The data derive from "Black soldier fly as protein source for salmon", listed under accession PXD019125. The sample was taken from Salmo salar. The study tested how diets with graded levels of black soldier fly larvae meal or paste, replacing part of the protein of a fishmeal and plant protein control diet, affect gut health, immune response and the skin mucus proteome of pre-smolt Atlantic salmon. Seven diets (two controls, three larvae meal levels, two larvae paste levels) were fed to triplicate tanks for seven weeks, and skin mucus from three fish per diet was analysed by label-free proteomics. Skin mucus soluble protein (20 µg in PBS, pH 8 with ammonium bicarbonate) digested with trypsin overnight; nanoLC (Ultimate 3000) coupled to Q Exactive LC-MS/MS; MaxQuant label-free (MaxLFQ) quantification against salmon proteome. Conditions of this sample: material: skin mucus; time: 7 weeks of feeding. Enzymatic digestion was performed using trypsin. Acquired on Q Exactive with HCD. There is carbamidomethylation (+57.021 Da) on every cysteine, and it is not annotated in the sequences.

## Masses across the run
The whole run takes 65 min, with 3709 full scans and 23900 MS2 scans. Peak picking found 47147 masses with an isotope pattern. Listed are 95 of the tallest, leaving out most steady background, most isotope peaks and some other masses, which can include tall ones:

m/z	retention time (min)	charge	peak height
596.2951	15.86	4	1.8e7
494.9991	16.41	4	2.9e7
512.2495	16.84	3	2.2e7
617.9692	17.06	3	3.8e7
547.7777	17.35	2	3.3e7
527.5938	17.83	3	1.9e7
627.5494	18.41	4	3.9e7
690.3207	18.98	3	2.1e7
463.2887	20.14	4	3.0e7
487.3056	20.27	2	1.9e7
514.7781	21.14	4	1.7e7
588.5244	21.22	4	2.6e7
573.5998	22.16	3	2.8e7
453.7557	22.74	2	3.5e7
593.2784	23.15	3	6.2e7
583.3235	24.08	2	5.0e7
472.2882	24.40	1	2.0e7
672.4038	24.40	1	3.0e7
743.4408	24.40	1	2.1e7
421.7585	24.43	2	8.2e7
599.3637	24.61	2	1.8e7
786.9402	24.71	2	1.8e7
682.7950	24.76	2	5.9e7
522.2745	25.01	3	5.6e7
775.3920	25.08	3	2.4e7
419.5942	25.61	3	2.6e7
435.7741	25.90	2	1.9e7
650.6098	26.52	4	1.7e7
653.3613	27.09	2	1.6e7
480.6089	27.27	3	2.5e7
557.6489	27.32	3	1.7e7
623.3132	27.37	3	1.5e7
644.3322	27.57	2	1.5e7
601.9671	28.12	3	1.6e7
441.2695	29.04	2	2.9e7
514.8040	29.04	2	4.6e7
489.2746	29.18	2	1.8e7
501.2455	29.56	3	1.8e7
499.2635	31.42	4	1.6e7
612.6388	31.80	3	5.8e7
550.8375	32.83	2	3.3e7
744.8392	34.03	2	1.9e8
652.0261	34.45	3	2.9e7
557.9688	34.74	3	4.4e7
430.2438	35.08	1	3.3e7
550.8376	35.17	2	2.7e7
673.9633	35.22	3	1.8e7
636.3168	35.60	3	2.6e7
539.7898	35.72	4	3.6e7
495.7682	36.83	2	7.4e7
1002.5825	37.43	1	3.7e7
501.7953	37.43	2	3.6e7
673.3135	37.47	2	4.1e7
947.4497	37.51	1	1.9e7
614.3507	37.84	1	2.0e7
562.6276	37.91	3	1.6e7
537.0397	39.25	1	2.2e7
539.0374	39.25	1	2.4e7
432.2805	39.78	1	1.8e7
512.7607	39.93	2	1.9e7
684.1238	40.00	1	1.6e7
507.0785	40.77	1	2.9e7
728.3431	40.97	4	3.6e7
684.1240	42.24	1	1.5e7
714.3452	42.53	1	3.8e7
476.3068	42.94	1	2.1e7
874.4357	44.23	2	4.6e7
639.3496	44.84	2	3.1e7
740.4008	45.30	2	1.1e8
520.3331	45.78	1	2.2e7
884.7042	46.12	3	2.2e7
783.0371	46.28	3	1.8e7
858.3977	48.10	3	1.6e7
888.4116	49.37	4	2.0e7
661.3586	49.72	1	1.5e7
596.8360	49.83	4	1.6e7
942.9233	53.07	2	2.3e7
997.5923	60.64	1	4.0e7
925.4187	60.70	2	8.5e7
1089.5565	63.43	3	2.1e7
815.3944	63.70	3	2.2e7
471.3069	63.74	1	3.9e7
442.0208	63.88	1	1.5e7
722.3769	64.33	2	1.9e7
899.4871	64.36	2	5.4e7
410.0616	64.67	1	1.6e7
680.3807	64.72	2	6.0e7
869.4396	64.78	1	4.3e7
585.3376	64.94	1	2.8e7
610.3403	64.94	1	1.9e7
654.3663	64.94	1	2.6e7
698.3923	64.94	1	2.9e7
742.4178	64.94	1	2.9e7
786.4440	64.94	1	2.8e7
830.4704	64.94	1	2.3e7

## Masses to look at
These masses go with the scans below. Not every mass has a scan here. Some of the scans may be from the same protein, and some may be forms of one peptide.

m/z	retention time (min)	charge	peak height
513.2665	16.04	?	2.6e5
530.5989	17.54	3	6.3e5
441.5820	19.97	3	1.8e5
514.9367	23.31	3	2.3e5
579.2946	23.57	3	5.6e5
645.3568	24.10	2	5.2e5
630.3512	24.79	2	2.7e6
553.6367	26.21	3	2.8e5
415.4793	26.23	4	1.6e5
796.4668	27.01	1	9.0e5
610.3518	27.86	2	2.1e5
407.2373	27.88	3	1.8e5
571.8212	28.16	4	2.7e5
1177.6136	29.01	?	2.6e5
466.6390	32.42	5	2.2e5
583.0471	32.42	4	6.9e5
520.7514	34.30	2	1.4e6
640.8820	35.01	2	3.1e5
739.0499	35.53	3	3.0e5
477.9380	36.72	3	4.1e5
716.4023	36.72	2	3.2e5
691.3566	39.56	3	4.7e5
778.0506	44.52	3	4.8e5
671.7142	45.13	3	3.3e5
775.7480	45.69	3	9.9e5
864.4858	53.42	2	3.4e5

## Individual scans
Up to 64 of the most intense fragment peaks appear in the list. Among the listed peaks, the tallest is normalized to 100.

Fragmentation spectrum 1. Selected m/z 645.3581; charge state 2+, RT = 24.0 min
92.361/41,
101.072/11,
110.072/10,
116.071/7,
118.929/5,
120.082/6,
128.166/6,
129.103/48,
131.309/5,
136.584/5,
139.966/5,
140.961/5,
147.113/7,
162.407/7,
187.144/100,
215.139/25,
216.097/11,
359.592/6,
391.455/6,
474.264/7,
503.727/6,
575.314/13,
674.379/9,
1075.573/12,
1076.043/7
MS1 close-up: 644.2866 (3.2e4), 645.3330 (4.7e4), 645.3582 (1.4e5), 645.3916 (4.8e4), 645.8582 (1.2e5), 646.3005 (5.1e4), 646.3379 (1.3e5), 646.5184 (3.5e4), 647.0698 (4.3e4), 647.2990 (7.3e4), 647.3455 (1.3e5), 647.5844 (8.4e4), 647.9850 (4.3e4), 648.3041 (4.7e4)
Top candidate: TLSTNVVTNVNK
Estimated confidence: 0.90
Protein: Cell wall protein DAN4 isoform X2 (LOC123732923, A0ABM3EAV5)
Fragment ions: 129.103 = y1-18; 147.113 = y1; 187.144 = a2; 215.139 = b2; 216.097 = int TN; 474.264 = y4; 575.314 = y5; 674.379 = y6; 1075.573 = y10

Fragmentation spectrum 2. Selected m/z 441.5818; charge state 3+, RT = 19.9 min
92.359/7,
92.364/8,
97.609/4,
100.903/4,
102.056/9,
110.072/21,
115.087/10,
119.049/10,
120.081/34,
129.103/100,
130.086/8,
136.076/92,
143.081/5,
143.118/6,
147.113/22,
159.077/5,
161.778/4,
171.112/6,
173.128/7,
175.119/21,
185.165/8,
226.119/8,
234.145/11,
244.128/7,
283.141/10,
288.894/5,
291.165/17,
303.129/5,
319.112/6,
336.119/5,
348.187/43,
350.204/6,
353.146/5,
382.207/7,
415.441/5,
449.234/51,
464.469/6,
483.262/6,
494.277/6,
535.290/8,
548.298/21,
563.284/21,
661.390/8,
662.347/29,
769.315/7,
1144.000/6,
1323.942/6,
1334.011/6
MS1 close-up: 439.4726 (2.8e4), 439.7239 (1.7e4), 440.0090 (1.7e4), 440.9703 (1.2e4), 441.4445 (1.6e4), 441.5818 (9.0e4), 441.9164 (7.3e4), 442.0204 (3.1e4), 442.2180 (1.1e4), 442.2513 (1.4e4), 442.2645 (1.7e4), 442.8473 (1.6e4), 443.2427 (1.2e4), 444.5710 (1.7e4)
Top candidate: YGDKVVIVTGGSK
Estimated confidence: 0.99
Protein: 17-beta-hydroxysteroid dehydrogenase 14 (DHB14, B5X892)
Fragment ions: 129.103 = y1-18; 130.086 = y1-17; 136.076 = Y immonium; 147.113 = y1; 159.077 = int TG; 234.145 = y2; 244.128 = int DK; 291.165 = y3; 303.129 = int TGGS; 336.119 = b3; 348.187 = y4; 449.234 = y5; 535.290 = a5; 548.298 = y6; 563.284 = b5; 661.390 = y7; 662.347 = b6

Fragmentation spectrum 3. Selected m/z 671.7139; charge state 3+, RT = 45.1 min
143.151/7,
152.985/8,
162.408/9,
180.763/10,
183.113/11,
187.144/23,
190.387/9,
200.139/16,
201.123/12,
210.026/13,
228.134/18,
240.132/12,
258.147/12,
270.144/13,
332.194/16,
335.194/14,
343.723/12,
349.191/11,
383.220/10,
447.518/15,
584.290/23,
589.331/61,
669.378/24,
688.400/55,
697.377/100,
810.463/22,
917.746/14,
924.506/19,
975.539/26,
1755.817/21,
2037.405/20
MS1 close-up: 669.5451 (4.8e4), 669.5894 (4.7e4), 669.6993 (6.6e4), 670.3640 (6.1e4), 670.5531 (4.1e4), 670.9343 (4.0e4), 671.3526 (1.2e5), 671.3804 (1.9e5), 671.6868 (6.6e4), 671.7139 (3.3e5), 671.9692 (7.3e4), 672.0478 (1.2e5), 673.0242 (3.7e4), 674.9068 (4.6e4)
Top candidate: QRQGNIINLSSLVGSIGQK at M+1
Estimated confidence: 0.90
Protein: 17-beta-hydroxysteroid dehydrogenase 14 (DHB14, B5X892)
Fragment ions: 183.113 = int LS-18; 200.139 = int NI-28; 201.123 = int LS; 228.134 = int NI; 258.147 = y2-17; 332.194 = y3; 349.191 = b6(2+); 584.290 = b5; 589.331 = y6; 669.378 = a6; 688.400 = y7; 697.377 = b6; 810.463 = b7; 924.506 = b8; 975.539 = y10

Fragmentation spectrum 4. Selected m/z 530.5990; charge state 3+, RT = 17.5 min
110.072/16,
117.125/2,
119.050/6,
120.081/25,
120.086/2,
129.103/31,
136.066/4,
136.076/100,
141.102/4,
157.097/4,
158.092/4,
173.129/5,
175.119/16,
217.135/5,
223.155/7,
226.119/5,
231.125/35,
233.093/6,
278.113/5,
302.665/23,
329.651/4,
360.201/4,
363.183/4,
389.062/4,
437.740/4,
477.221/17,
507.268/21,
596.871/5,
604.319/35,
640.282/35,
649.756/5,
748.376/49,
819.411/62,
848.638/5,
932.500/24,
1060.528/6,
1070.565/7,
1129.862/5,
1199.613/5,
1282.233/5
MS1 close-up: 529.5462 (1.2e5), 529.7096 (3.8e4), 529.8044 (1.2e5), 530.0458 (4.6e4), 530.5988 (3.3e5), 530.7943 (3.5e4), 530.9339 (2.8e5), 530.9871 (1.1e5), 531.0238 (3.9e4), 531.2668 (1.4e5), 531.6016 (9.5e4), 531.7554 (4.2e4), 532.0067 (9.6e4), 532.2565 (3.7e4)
Top candidate: YNDKHIAGSPFNAR
Estimated confidence: 0.99
Protein: Filamin-B isoform X1 (flnba, A0ABM3DS75)
Fragment ions: 110.072 = H immonium; 120.081 = F immonium; 136.076 = Y immonium; 158.092 = y1-17; 175.119 = y1; 278.113 = b2; 302.665 = y5(2+); 329.651 = b5(2+); 360.201 = y3; 507.268 = y4; 604.319 = y5; 640.282 = b5-18; 748.376 = y7; 819.411 = y8; 932.500 = y9

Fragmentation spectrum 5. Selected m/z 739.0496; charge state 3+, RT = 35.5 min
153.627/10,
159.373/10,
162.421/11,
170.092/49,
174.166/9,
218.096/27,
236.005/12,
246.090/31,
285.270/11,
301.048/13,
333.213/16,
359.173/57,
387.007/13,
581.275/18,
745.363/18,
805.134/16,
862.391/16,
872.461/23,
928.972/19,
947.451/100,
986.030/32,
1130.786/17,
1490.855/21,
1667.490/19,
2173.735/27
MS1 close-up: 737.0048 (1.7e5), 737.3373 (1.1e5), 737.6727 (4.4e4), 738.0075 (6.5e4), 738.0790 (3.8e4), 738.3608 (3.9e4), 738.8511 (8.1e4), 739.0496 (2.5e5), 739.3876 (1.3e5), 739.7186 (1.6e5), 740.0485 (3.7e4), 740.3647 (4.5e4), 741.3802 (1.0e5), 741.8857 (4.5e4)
Top candidate: NMLLVGVHGPHIPCEEVSVK
Estimated confidence: 0.90
Protein: Filamin-B isoform X1 (flnba, A0ABM3DS75)
Fragment ions: 218.096 = a2; 246.090 = b2; 333.213 = y3; 359.173 = b3; 928.972 = y17(2+); 947.451 = y8

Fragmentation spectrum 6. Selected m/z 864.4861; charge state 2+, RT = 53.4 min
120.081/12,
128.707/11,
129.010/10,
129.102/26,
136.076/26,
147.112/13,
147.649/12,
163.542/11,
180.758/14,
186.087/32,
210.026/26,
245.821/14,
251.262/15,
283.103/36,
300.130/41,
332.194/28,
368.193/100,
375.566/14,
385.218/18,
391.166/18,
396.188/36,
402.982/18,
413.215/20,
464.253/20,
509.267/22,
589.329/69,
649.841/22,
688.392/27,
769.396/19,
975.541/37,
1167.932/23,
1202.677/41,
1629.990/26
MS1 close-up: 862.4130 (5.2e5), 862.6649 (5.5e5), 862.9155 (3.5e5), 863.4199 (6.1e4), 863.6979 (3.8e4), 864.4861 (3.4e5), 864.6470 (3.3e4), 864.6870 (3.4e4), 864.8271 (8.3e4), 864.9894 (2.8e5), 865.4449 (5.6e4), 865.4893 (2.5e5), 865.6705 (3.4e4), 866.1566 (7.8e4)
Top candidate: QGNIINLSSLVGSIGQK
Estimated confidence: 0.99
Protein: 17-beta-hydroxysteroid dehydrogenase 14 (DHB14, B5X892)
Fragment ions: 129.102 = y1-18; 147.112 = y1; 186.087 = b2; 283.103 = b3-17; 300.130 = b3; 332.194 = y3; 385.218 = a4; 396.188 = b4-17; 413.215 = b4; 509.267 = b5-17; 589.329 = y6; 688.392 = y7; 975.541 = y10; 1202.677 = y12

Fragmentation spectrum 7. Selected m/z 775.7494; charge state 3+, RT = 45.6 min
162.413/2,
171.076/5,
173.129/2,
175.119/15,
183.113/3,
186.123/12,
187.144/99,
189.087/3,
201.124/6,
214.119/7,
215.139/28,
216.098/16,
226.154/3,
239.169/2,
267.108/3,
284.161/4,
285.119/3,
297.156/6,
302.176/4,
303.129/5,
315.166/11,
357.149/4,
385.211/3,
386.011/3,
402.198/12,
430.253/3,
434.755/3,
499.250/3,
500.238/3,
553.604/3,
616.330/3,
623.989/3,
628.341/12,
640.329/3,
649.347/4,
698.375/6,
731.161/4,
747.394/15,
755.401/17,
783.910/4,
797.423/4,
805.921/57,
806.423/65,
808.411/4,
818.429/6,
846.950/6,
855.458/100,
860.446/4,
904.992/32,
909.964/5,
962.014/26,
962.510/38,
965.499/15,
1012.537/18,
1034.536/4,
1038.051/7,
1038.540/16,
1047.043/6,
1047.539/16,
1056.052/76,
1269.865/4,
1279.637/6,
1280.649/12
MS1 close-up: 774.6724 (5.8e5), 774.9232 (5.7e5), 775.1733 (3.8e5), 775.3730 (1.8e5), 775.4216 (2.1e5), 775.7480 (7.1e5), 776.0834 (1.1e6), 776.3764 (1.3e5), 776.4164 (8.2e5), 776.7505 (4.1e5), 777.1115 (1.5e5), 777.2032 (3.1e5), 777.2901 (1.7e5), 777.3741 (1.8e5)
Top candidate: TLSTNVVTNVNTVFAGTAGFRR
Estimated confidence: 0.90
Protein: a variant or close relative of Cell wall protein DAN4 isoform X2 (LOC123732923, A0ABM3EAV5)
Fragment ions: 171.076 = int ST-18; 173.129 = int LS-28; 175.119 = y1; 183.113 = int LS-18; 186.123 = int NV-28; 187.144 = a2; 189.087 = int ST; 201.124 = int LS; 214.119 = int NV; 215.139 = b2; 216.098 = int TN; 284.161 = b3-18; 285.119 = int STN-18; 297.156 = int TNV-18; 303.129 = int STN; 315.166 = int TNV; 385.211 = b4-18; 402.198 = int STNV; 499.250 = b5-18; 500.238 = b5-17; 616.330 = b6; 640.329 = y12-17(2+); 698.375 = y13(2+); 747.394 = y7-17; 755.401 = y14(2+); 805.921 = y15(2+); 806.423 = y15(2+) 13C; 818.429 = y8-17; 846.950 = y16-17(2+); 855.458 = y16(2+); 904.992 = y17(2+); 962.014 = y18(2+); 962.510 = y18(2+) 13C; 965.499 = y9-17; 1012.537 = y19(2+); 1047.043 = y20-18(2+); 1047.539 = y20-17(2+); 1056.052 = y20(2+)

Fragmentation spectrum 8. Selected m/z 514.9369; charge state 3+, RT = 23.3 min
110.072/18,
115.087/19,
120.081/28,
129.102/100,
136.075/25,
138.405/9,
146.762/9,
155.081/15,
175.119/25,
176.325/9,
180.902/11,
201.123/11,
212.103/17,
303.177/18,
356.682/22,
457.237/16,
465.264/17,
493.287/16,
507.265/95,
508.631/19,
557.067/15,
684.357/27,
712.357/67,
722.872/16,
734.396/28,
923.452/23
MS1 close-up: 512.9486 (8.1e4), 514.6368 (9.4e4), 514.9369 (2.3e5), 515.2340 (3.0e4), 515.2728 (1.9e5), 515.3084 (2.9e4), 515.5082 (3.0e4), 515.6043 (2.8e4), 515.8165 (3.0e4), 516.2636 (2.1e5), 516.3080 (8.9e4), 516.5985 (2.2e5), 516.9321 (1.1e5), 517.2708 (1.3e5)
Top candidate: VARPCAGPNLGFQR
Estimated confidence: 0.90
Protein: Dual specificity protein phosphatase 22-B (dusp22b, A0A1S3LXM4)
Fragment ions: 120.081 = F immonium; 155.081 = int GP; 175.119 = y1; 212.103 = int PN; 303.177 = y2; 356.682 = b7(2+); 507.265 = y4; 684.357 = a7; 712.357 = b7; 734.396 = y6; 923.452 = b9

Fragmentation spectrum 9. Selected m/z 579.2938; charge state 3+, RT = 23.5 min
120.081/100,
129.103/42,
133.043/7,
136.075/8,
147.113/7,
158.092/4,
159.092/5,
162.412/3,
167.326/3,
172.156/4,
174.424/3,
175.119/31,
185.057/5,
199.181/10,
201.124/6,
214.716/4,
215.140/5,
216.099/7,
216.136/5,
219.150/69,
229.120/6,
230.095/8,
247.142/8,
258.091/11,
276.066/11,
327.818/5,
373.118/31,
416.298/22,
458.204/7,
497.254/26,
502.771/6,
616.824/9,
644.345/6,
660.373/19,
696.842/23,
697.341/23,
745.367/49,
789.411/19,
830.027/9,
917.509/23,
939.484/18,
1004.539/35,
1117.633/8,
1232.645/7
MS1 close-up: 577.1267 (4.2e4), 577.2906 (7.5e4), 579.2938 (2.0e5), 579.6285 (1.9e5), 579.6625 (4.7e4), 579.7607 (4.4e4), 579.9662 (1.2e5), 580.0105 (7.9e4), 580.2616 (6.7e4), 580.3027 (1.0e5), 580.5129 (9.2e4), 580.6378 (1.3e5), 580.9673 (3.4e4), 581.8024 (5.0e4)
Top candidate: FVPCDISKEEDIKR
Estimated confidence: 0.99
Protein: 17-beta-hydroxysteroid dehydrogenase 14 (DHB14, B5X892)
Fragment ions: 120.081 = F immonium; 133.043 = C(cam) immonium; 158.092 = y1-17; 175.119 = y1; 201.124 = int IS; 216.136 = int SK; 219.150 = a2; 229.120 = int DI; 230.095 = int PC-28; 247.142 = b2; 258.091 = int PC; 276.066 = int CD; 373.118 = int PCD; 416.298 = y3; 502.771 = y8(2+); 616.824 = y10(2+); 660.373 = y5; 696.842 = y11(2+); 697.341 = y11(2+) 13C; 745.367 = y12(2+); 789.411 = y6; 917.509 = y7; 1004.539 = y8; 1117.633 = y9; 1232.645 = y10

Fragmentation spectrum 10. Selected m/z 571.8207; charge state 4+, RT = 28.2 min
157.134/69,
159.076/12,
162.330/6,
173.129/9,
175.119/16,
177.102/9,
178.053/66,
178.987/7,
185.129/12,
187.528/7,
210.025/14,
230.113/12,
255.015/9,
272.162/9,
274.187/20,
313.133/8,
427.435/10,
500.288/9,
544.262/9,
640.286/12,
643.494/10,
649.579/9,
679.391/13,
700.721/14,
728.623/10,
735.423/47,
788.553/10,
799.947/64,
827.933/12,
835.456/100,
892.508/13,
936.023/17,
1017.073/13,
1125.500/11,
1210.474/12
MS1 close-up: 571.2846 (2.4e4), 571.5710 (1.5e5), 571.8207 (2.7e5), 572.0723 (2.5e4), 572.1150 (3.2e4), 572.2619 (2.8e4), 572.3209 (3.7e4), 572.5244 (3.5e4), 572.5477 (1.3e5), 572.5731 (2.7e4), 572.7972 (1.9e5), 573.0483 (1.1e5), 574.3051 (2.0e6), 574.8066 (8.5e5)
Top candidate: AITGASLAEIMAKRNQKPEVR at M+1
Estimated confidence: 0.90
Protein: Large ribosomal subunit protein eL24 (LOC106581959, A0A1S3NX88)
Fragment ions: 157.134 = a2; 159.076 = int TG; 175.119 = y1; 185.129 = b2; 230.113 = int TGA; 272.162 = int ITG; 274.187 = y2; 500.288 = y4; 735.423 = y12(2+); 799.947 = y13(2+); 835.456 = y14(2+); 892.508 = b17(2+)

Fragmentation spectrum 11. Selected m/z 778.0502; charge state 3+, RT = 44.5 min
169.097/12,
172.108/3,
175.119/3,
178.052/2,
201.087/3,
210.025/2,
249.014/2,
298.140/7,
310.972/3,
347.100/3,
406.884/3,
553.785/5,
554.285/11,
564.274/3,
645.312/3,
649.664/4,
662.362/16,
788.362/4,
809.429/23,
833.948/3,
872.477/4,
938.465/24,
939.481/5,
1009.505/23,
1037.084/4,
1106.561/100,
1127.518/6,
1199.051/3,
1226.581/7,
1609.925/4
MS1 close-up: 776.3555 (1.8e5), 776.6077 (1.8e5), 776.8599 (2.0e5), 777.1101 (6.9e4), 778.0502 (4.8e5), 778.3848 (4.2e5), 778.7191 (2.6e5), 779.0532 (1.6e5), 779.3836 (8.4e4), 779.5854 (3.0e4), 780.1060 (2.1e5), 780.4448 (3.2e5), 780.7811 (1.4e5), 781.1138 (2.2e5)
Top candidate: AGGPGLEKAECGVPAEFSIWTR
Estimated confidence: 0.90
Protein: Filamin-B isoform X1 (flnba, A0ABM3DS75)
Fragment ions: 169.097 = int PA; 175.119 = y1; 201.087 = int AE; 298.140 = int PAE; 347.100 = int ECG; 553.785 = y9(2+); 564.274 = b7-18; 662.362 = y5; 809.429 = y6; 938.465 = y7; 1009.505 = y8; 1106.561 = y9; 1127.518 = b12; 1226.581 = b13

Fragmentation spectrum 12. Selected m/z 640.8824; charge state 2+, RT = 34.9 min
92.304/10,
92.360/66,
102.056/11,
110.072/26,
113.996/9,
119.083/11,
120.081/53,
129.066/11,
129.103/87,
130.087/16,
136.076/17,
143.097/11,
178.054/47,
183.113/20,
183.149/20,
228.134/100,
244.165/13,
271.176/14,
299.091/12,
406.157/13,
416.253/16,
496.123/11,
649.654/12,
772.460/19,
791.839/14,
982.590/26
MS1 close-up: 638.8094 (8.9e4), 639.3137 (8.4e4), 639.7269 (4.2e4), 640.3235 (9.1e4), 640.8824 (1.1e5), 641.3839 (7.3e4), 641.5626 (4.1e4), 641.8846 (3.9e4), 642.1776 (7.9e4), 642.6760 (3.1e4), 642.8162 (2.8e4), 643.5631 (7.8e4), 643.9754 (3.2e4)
Top candidate: AGVAPLSVAVTAPK
Estimated confidence: 0.90
Protein: Filamin-B isoform X1 (flnba, A0ABM3DS75)
Fragment ions: 129.066 = b2; 129.103 = y1-18; 130.087 = y1-17; 228.134 = b3; 244.165 = y2; 416.253 = y4; 772.460 = y8; 982.590 = y10

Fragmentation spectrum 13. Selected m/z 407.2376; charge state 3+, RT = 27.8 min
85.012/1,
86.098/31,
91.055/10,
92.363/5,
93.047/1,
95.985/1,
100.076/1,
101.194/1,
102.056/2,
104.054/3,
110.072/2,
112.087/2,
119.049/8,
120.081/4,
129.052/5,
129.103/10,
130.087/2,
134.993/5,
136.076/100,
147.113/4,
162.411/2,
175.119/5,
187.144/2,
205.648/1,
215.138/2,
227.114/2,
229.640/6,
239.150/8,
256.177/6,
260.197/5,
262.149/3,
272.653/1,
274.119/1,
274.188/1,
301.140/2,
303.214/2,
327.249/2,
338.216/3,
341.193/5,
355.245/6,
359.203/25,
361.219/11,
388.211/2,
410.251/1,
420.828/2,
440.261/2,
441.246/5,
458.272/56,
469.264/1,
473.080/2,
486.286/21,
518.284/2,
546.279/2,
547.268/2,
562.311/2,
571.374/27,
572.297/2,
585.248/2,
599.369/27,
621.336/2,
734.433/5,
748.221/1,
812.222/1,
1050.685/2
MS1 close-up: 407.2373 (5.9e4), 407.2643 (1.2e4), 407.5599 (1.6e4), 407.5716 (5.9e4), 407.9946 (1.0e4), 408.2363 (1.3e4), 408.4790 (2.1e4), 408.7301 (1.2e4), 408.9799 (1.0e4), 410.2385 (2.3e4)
Top candidate: VRVMLYPSRV
Estimated confidence: 0.99
Protein: Large ribosomal subunit protein eL33 (RL35A, C0H7D2)
Fragment ions: 86.098 = L/I immonium; 100.076 = y1-18; 104.054 = M immonium; 112.087 = R-17 immonium; 120.081 = b2-17(2+); 136.076 = Y immonium; 229.640 = y4(2+); 239.150 = b2-17; 256.177 = b2; 274.188 = y2; 327.249 = a3; 338.216 = b3-17; 341.193 = int PSR; 355.245 = b3; 359.203 = y6-17(2+); 361.219 = y3; 440.261 = y4-18; 441.246 = y4-17; 458.272 = y4; 469.264 = b4-17; 486.286 = b4; 571.374 = a5; 599.369 = b5; 621.336 = y5

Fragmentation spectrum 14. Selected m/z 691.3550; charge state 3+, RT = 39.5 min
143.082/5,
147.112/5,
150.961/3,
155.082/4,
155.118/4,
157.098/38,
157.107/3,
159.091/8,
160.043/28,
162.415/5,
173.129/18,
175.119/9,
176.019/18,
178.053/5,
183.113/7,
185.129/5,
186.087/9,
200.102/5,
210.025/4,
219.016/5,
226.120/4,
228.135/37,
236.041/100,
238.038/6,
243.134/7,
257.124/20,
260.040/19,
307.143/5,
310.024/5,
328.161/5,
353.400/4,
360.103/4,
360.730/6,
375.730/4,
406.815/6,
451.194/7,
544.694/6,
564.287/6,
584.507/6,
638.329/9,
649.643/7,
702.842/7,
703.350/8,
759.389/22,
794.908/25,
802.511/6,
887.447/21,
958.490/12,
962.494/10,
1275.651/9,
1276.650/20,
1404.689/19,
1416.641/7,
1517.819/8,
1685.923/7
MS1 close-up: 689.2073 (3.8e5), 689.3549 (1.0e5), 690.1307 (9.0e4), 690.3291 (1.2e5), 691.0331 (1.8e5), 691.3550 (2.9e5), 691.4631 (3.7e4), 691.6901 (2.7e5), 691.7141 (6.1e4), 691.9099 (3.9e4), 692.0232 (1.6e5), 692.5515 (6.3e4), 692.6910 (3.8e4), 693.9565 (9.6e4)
Top candidate: GVAAGQALEAELNRAGLGSCK
Estimated confidence: 0.99
Protein: 17-beta-hydroxysteroid dehydrogenase 14 (DHB14, B5X892)
Fragment ions: 147.112 = y1; 157.098 = b2; 200.102 = int AAG; 228.135 = b3; 257.124 = int AGQ; 307.143 = y2; 328.161 = int AAGQ; 451.194 = y4; 564.287 = y5; 638.329 = y12(2+); 702.842 = y13(2+); 703.350 = y13(2+) 13C; 759.389 = y14(2+); 794.908 = y15(2+); 887.447 = y17(2+); 958.490 = y19(2+); 962.494 = y9; 1275.651 = y12; 1404.689 = y13

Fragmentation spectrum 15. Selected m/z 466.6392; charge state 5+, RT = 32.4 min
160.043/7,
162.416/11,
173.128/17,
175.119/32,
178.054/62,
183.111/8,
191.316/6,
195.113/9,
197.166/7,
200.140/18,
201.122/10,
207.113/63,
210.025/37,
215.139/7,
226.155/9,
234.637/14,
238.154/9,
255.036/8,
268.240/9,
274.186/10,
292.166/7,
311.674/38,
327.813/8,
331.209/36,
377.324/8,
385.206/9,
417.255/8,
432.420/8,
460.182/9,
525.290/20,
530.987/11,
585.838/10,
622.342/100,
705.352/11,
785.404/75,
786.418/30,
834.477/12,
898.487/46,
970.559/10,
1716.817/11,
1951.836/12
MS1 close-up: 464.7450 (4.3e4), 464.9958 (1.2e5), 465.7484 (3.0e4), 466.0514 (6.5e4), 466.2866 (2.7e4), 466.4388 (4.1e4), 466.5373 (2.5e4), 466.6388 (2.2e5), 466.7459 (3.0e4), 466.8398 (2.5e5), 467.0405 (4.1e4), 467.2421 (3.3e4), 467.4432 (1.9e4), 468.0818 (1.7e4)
Top candidate: MKVELCSFSGYKIYPGHGVR at M+1
Estimated confidence: 0.90
Protein: Large ribosomal subunit protein eL24 (LOC106581959, A0A1S3NX88)
Fragment ions: 175.119 = y1; 234.637 = y4(2+); 274.186 = y2; 292.166 = b5-18(2+); 311.674 = y6(2+); 331.209 = y3; 525.290 = y5; 622.342 = y6; 785.404 = y7; 898.487 = y8

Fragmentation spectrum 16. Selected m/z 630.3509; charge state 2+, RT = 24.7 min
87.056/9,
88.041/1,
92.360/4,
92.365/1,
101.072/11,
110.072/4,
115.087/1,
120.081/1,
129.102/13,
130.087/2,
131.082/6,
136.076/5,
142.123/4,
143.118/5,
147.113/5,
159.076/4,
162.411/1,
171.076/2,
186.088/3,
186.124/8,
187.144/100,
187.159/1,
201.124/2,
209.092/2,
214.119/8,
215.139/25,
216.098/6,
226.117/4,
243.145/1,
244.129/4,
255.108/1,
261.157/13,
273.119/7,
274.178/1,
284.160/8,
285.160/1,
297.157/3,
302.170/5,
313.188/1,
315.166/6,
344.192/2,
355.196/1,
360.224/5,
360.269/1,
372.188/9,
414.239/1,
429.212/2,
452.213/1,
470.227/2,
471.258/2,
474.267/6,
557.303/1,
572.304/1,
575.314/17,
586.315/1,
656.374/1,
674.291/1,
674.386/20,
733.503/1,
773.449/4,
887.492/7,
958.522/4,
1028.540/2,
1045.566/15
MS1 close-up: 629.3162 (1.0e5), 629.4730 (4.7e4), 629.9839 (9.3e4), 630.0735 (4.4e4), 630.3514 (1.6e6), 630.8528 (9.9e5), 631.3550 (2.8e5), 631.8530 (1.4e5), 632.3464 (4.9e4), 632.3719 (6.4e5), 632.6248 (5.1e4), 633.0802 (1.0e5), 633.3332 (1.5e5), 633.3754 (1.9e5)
Top candidate: TLSANVVTNVNK
Estimated confidence: 0.99
Protein: Cell wall protein DAN4 isoform X2 (LOC123732923, A0ABM3EAV5)
Fragment ions: 87.056 = N immonium; 129.102 = y1-18; 130.087 = y1-17; 131.082 = int SA-28; 147.113 = y1; 159.076 = int SA; 186.088 = int AN; 186.124 = int NV-28; 187.144 = a2; 201.124 = int LS; 214.119 = int NV; 215.139 = b2; 216.098 = int TN; 243.145 = y2-18; 244.129 = y2-17; 255.108 = int SAN-18; 261.157 = y2; 273.119 = int SAN; 274.178 = a3; 284.160 = b3-18; 297.157 = int VTN-18; 302.170 = b3; 313.188 = int NVV; 315.166 = int VTN; 355.196 = b4-18; 360.224 = y3; 372.188 = int SANV; 429.212 = int TNVN; 470.227 = b5-17; 471.258 = y9-17(2+); 474.267 = y4; 557.303 = y5-18; 575.314 = y5; 586.315 = b6; 656.374 = y6-18; 674.386 = y6; 773.449 = y7; 887.492 = y8; 958.522 = y9; 1028.540 = y10-17; 1045.566 = y10

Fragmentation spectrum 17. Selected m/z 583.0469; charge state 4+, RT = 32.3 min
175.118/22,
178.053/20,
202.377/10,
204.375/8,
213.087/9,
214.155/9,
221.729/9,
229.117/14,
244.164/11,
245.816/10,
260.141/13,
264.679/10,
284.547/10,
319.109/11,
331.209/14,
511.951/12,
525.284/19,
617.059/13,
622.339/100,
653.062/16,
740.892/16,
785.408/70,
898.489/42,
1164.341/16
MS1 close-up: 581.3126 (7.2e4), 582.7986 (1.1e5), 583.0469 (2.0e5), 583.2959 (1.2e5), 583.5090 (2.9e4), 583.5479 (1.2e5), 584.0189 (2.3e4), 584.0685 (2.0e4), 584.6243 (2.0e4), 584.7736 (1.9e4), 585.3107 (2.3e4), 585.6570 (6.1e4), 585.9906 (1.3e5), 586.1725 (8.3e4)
Top candidate: MKVELCSFSGYKIYPGHGVR at M+1
Estimated confidence: 0.90
Protein: Large ribosomal subunit protein eL24 (LOC106581959, A0A1S3NX88)
Fragment ions: 175.118 = y1; 229.117 = int VE; 260.141 = b2; 331.209 = y3; 525.284 = y5; 622.339 = y6; 740.892 = y13(2+); 785.408 = y7; 898.489 = y8

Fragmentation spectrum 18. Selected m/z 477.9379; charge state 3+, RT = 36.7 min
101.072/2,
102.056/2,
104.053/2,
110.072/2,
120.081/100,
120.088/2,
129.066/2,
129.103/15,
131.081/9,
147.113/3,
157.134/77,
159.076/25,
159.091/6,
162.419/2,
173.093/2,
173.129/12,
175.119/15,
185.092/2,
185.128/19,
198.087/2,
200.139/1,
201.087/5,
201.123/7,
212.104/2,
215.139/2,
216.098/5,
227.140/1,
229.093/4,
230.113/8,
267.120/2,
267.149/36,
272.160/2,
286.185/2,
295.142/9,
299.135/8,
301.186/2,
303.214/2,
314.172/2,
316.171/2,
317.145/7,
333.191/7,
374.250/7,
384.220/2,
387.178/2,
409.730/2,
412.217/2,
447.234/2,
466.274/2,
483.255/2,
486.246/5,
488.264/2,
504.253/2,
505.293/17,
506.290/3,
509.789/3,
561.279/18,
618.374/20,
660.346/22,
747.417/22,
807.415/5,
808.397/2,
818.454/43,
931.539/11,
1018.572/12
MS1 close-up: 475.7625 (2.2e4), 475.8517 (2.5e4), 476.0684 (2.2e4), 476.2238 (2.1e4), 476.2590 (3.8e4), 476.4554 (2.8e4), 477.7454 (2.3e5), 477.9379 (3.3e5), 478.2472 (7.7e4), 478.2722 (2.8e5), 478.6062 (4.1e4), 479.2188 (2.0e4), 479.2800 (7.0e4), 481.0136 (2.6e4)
Top candidate: AITGASLAEIMAKR
Estimated confidence: 0.99
Protein: Large ribosomal subunit protein eL24 (LOC106581959, A0A1S3NX88)
Fragment ions: 101.072 = int GA-28; 102.056 = E immonium; 104.053 = M immonium; 129.066 = int GA; 131.081 = int TG-28; 157.134 = a2; 159.076 = int TG; 173.093 = int AE-28; 173.129 = int SL-28; 175.119 = y1; 185.128 = b2; 198.087 = int GAS-18; 200.139 = int AK; 201.087 = int AE; 201.123 = int SL; 212.104 = int TGA-18; 215.139 = int IT; 216.098 = int GAS; 230.113 = int TGA; 272.160 = int ITG; 286.185 = y2-17; 303.214 = y2; 314.172 = int LAE; 316.171 = int IMA; 317.145 = int TGAS; 374.250 = y3; 409.730 = y7(2+); 466.274 = y8(2+); 483.255 = b6-18; 488.264 = y4-17; 505.293 = y4; 509.789 = y9(2+); 618.374 = y5; 747.417 = y6; 818.454 = y7; 931.539 = y8; 1018.572 = y9

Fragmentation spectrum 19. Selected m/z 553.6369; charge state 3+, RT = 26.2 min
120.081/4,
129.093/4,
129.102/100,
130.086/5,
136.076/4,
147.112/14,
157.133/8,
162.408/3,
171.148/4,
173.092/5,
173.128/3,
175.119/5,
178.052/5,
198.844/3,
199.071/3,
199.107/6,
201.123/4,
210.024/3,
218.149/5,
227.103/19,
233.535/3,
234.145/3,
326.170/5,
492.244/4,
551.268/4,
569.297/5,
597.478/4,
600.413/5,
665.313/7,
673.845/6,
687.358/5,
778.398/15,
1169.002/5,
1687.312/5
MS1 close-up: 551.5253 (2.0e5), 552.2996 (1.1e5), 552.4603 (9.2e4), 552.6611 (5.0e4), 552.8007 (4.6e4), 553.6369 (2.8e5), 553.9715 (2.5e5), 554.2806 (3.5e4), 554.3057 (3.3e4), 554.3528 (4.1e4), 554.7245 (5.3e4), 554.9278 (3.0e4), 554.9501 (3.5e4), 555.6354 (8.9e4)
Top candidate: ALKPEVDKLNMMAAK
Estimated confidence: 0.90
Protein: Catenin alpha-1 (ctnna1, A0ABM3ERV0)
Fragment ions: 129.102 = y1-18; 130.086 = y1-17; 147.112 = y1; 157.133 = a2; 201.123 = y2-17; 218.149 = y2; 326.170 = int PEV; 551.268 = y5; 569.297 = int PEVDK; 665.313 = y6; 673.845 = y12(2+); 778.398 = y7

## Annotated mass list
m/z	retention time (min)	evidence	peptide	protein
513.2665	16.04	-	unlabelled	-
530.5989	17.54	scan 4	YNDKHIAGSPFNAR	flnba
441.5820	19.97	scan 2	YGDKVVIVTGGSK	DHB14
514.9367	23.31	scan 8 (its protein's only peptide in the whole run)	VARPCAGPNLGFQR	dusp22b (rests on one peptide)
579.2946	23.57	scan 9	FVPCDISKEEDIKR	DHB14
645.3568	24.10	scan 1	TLSTNVVTNVNK	Cell wall protein DAN4 isoform X2 (A0ABM3EAV5)
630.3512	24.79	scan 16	TLSANVVTNVNK	Cell wall protein DAN4 isoform X2 (A0ABM3EAV5)
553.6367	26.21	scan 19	ALKPEVDKLNMMAAK	ctnna1
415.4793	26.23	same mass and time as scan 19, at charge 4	ALKPEVDKLNMMAAK	ctnna1
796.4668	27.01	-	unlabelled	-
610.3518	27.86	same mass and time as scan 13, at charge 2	VRVMLYPSRV	RL35A
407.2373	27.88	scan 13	VRVMLYPSRV	RL35A
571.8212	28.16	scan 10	AITGASLAEIMAKRNQKPEVR at M+1	Large ribosomal subunit protein eL24 (A0A1S3NX88)
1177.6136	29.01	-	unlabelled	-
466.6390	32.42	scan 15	MKVELCSFSGYKIYPGHGVR at M+1	Large ribosomal subunit protein eL24 (A0A1S3NX88)
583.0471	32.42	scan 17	MKVELCSFSGYKIYPGHGVR at M+1	Large ribosomal subunit protein eL24 (A0A1S3NX88)
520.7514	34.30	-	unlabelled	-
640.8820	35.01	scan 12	AGVAPLSVAVTAPK	flnba
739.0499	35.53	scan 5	NMLLVGVHGPHIPCEEVSVK	flnba
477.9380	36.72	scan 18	AITGASLAEIMAKR	Large ribosomal subunit protein eL24 (A0A1S3NX88)
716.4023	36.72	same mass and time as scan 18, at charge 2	AITGASLAEIMAKR	Large ribosomal subunit protein eL24 (A0A1S3NX88)
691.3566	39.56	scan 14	GVAAGQALEAELNRAGLGSCK	DHB14
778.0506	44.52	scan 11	AGGPGLEKAECGVPAEFSIWTR	flnba
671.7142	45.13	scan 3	QRQGNIINLSSLVGSIGQK at M+1	DHB14
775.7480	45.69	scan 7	TLSTNVVTNVNTVFAGTAGFRR	a variant or close relative of Cell wall protein DAN4 isoform X2 (A0ABM3EAV5)
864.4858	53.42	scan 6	QGNIINLSSLVGSIGQK	DHB14

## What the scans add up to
- Scans 1, 7 and 16: 3 peptides of Cell wall protein DAN4 isoform X2 (LOC123732923, A0ABM3EAV5) or of its close relatives.
- Scans 2, 3, 6, 9 and 14: 5 peptides of 17-beta-hydroxysteroid dehydrogenase 14 (DHB14, B5X892). These scans cover residues 8-20, 43-77 and 137-155 of its 266 residues.
- Scans 4, 5, 11 and 12: 4 peptides of Filamin-B isoform X1 (flnba, A0ABM3DS75). These scans cover residues 1450-1463, 1897-1910, 2200-2221 and 2545-2564 of its 2604 residues.
- Scans 10, 15, 17 and 18: 3 peptides of Large ribosomal subunit protein eL24 (LOC106581959, A0A1S3NX88). These scans cover residues 40-59 and 120-140 of its 196 residues.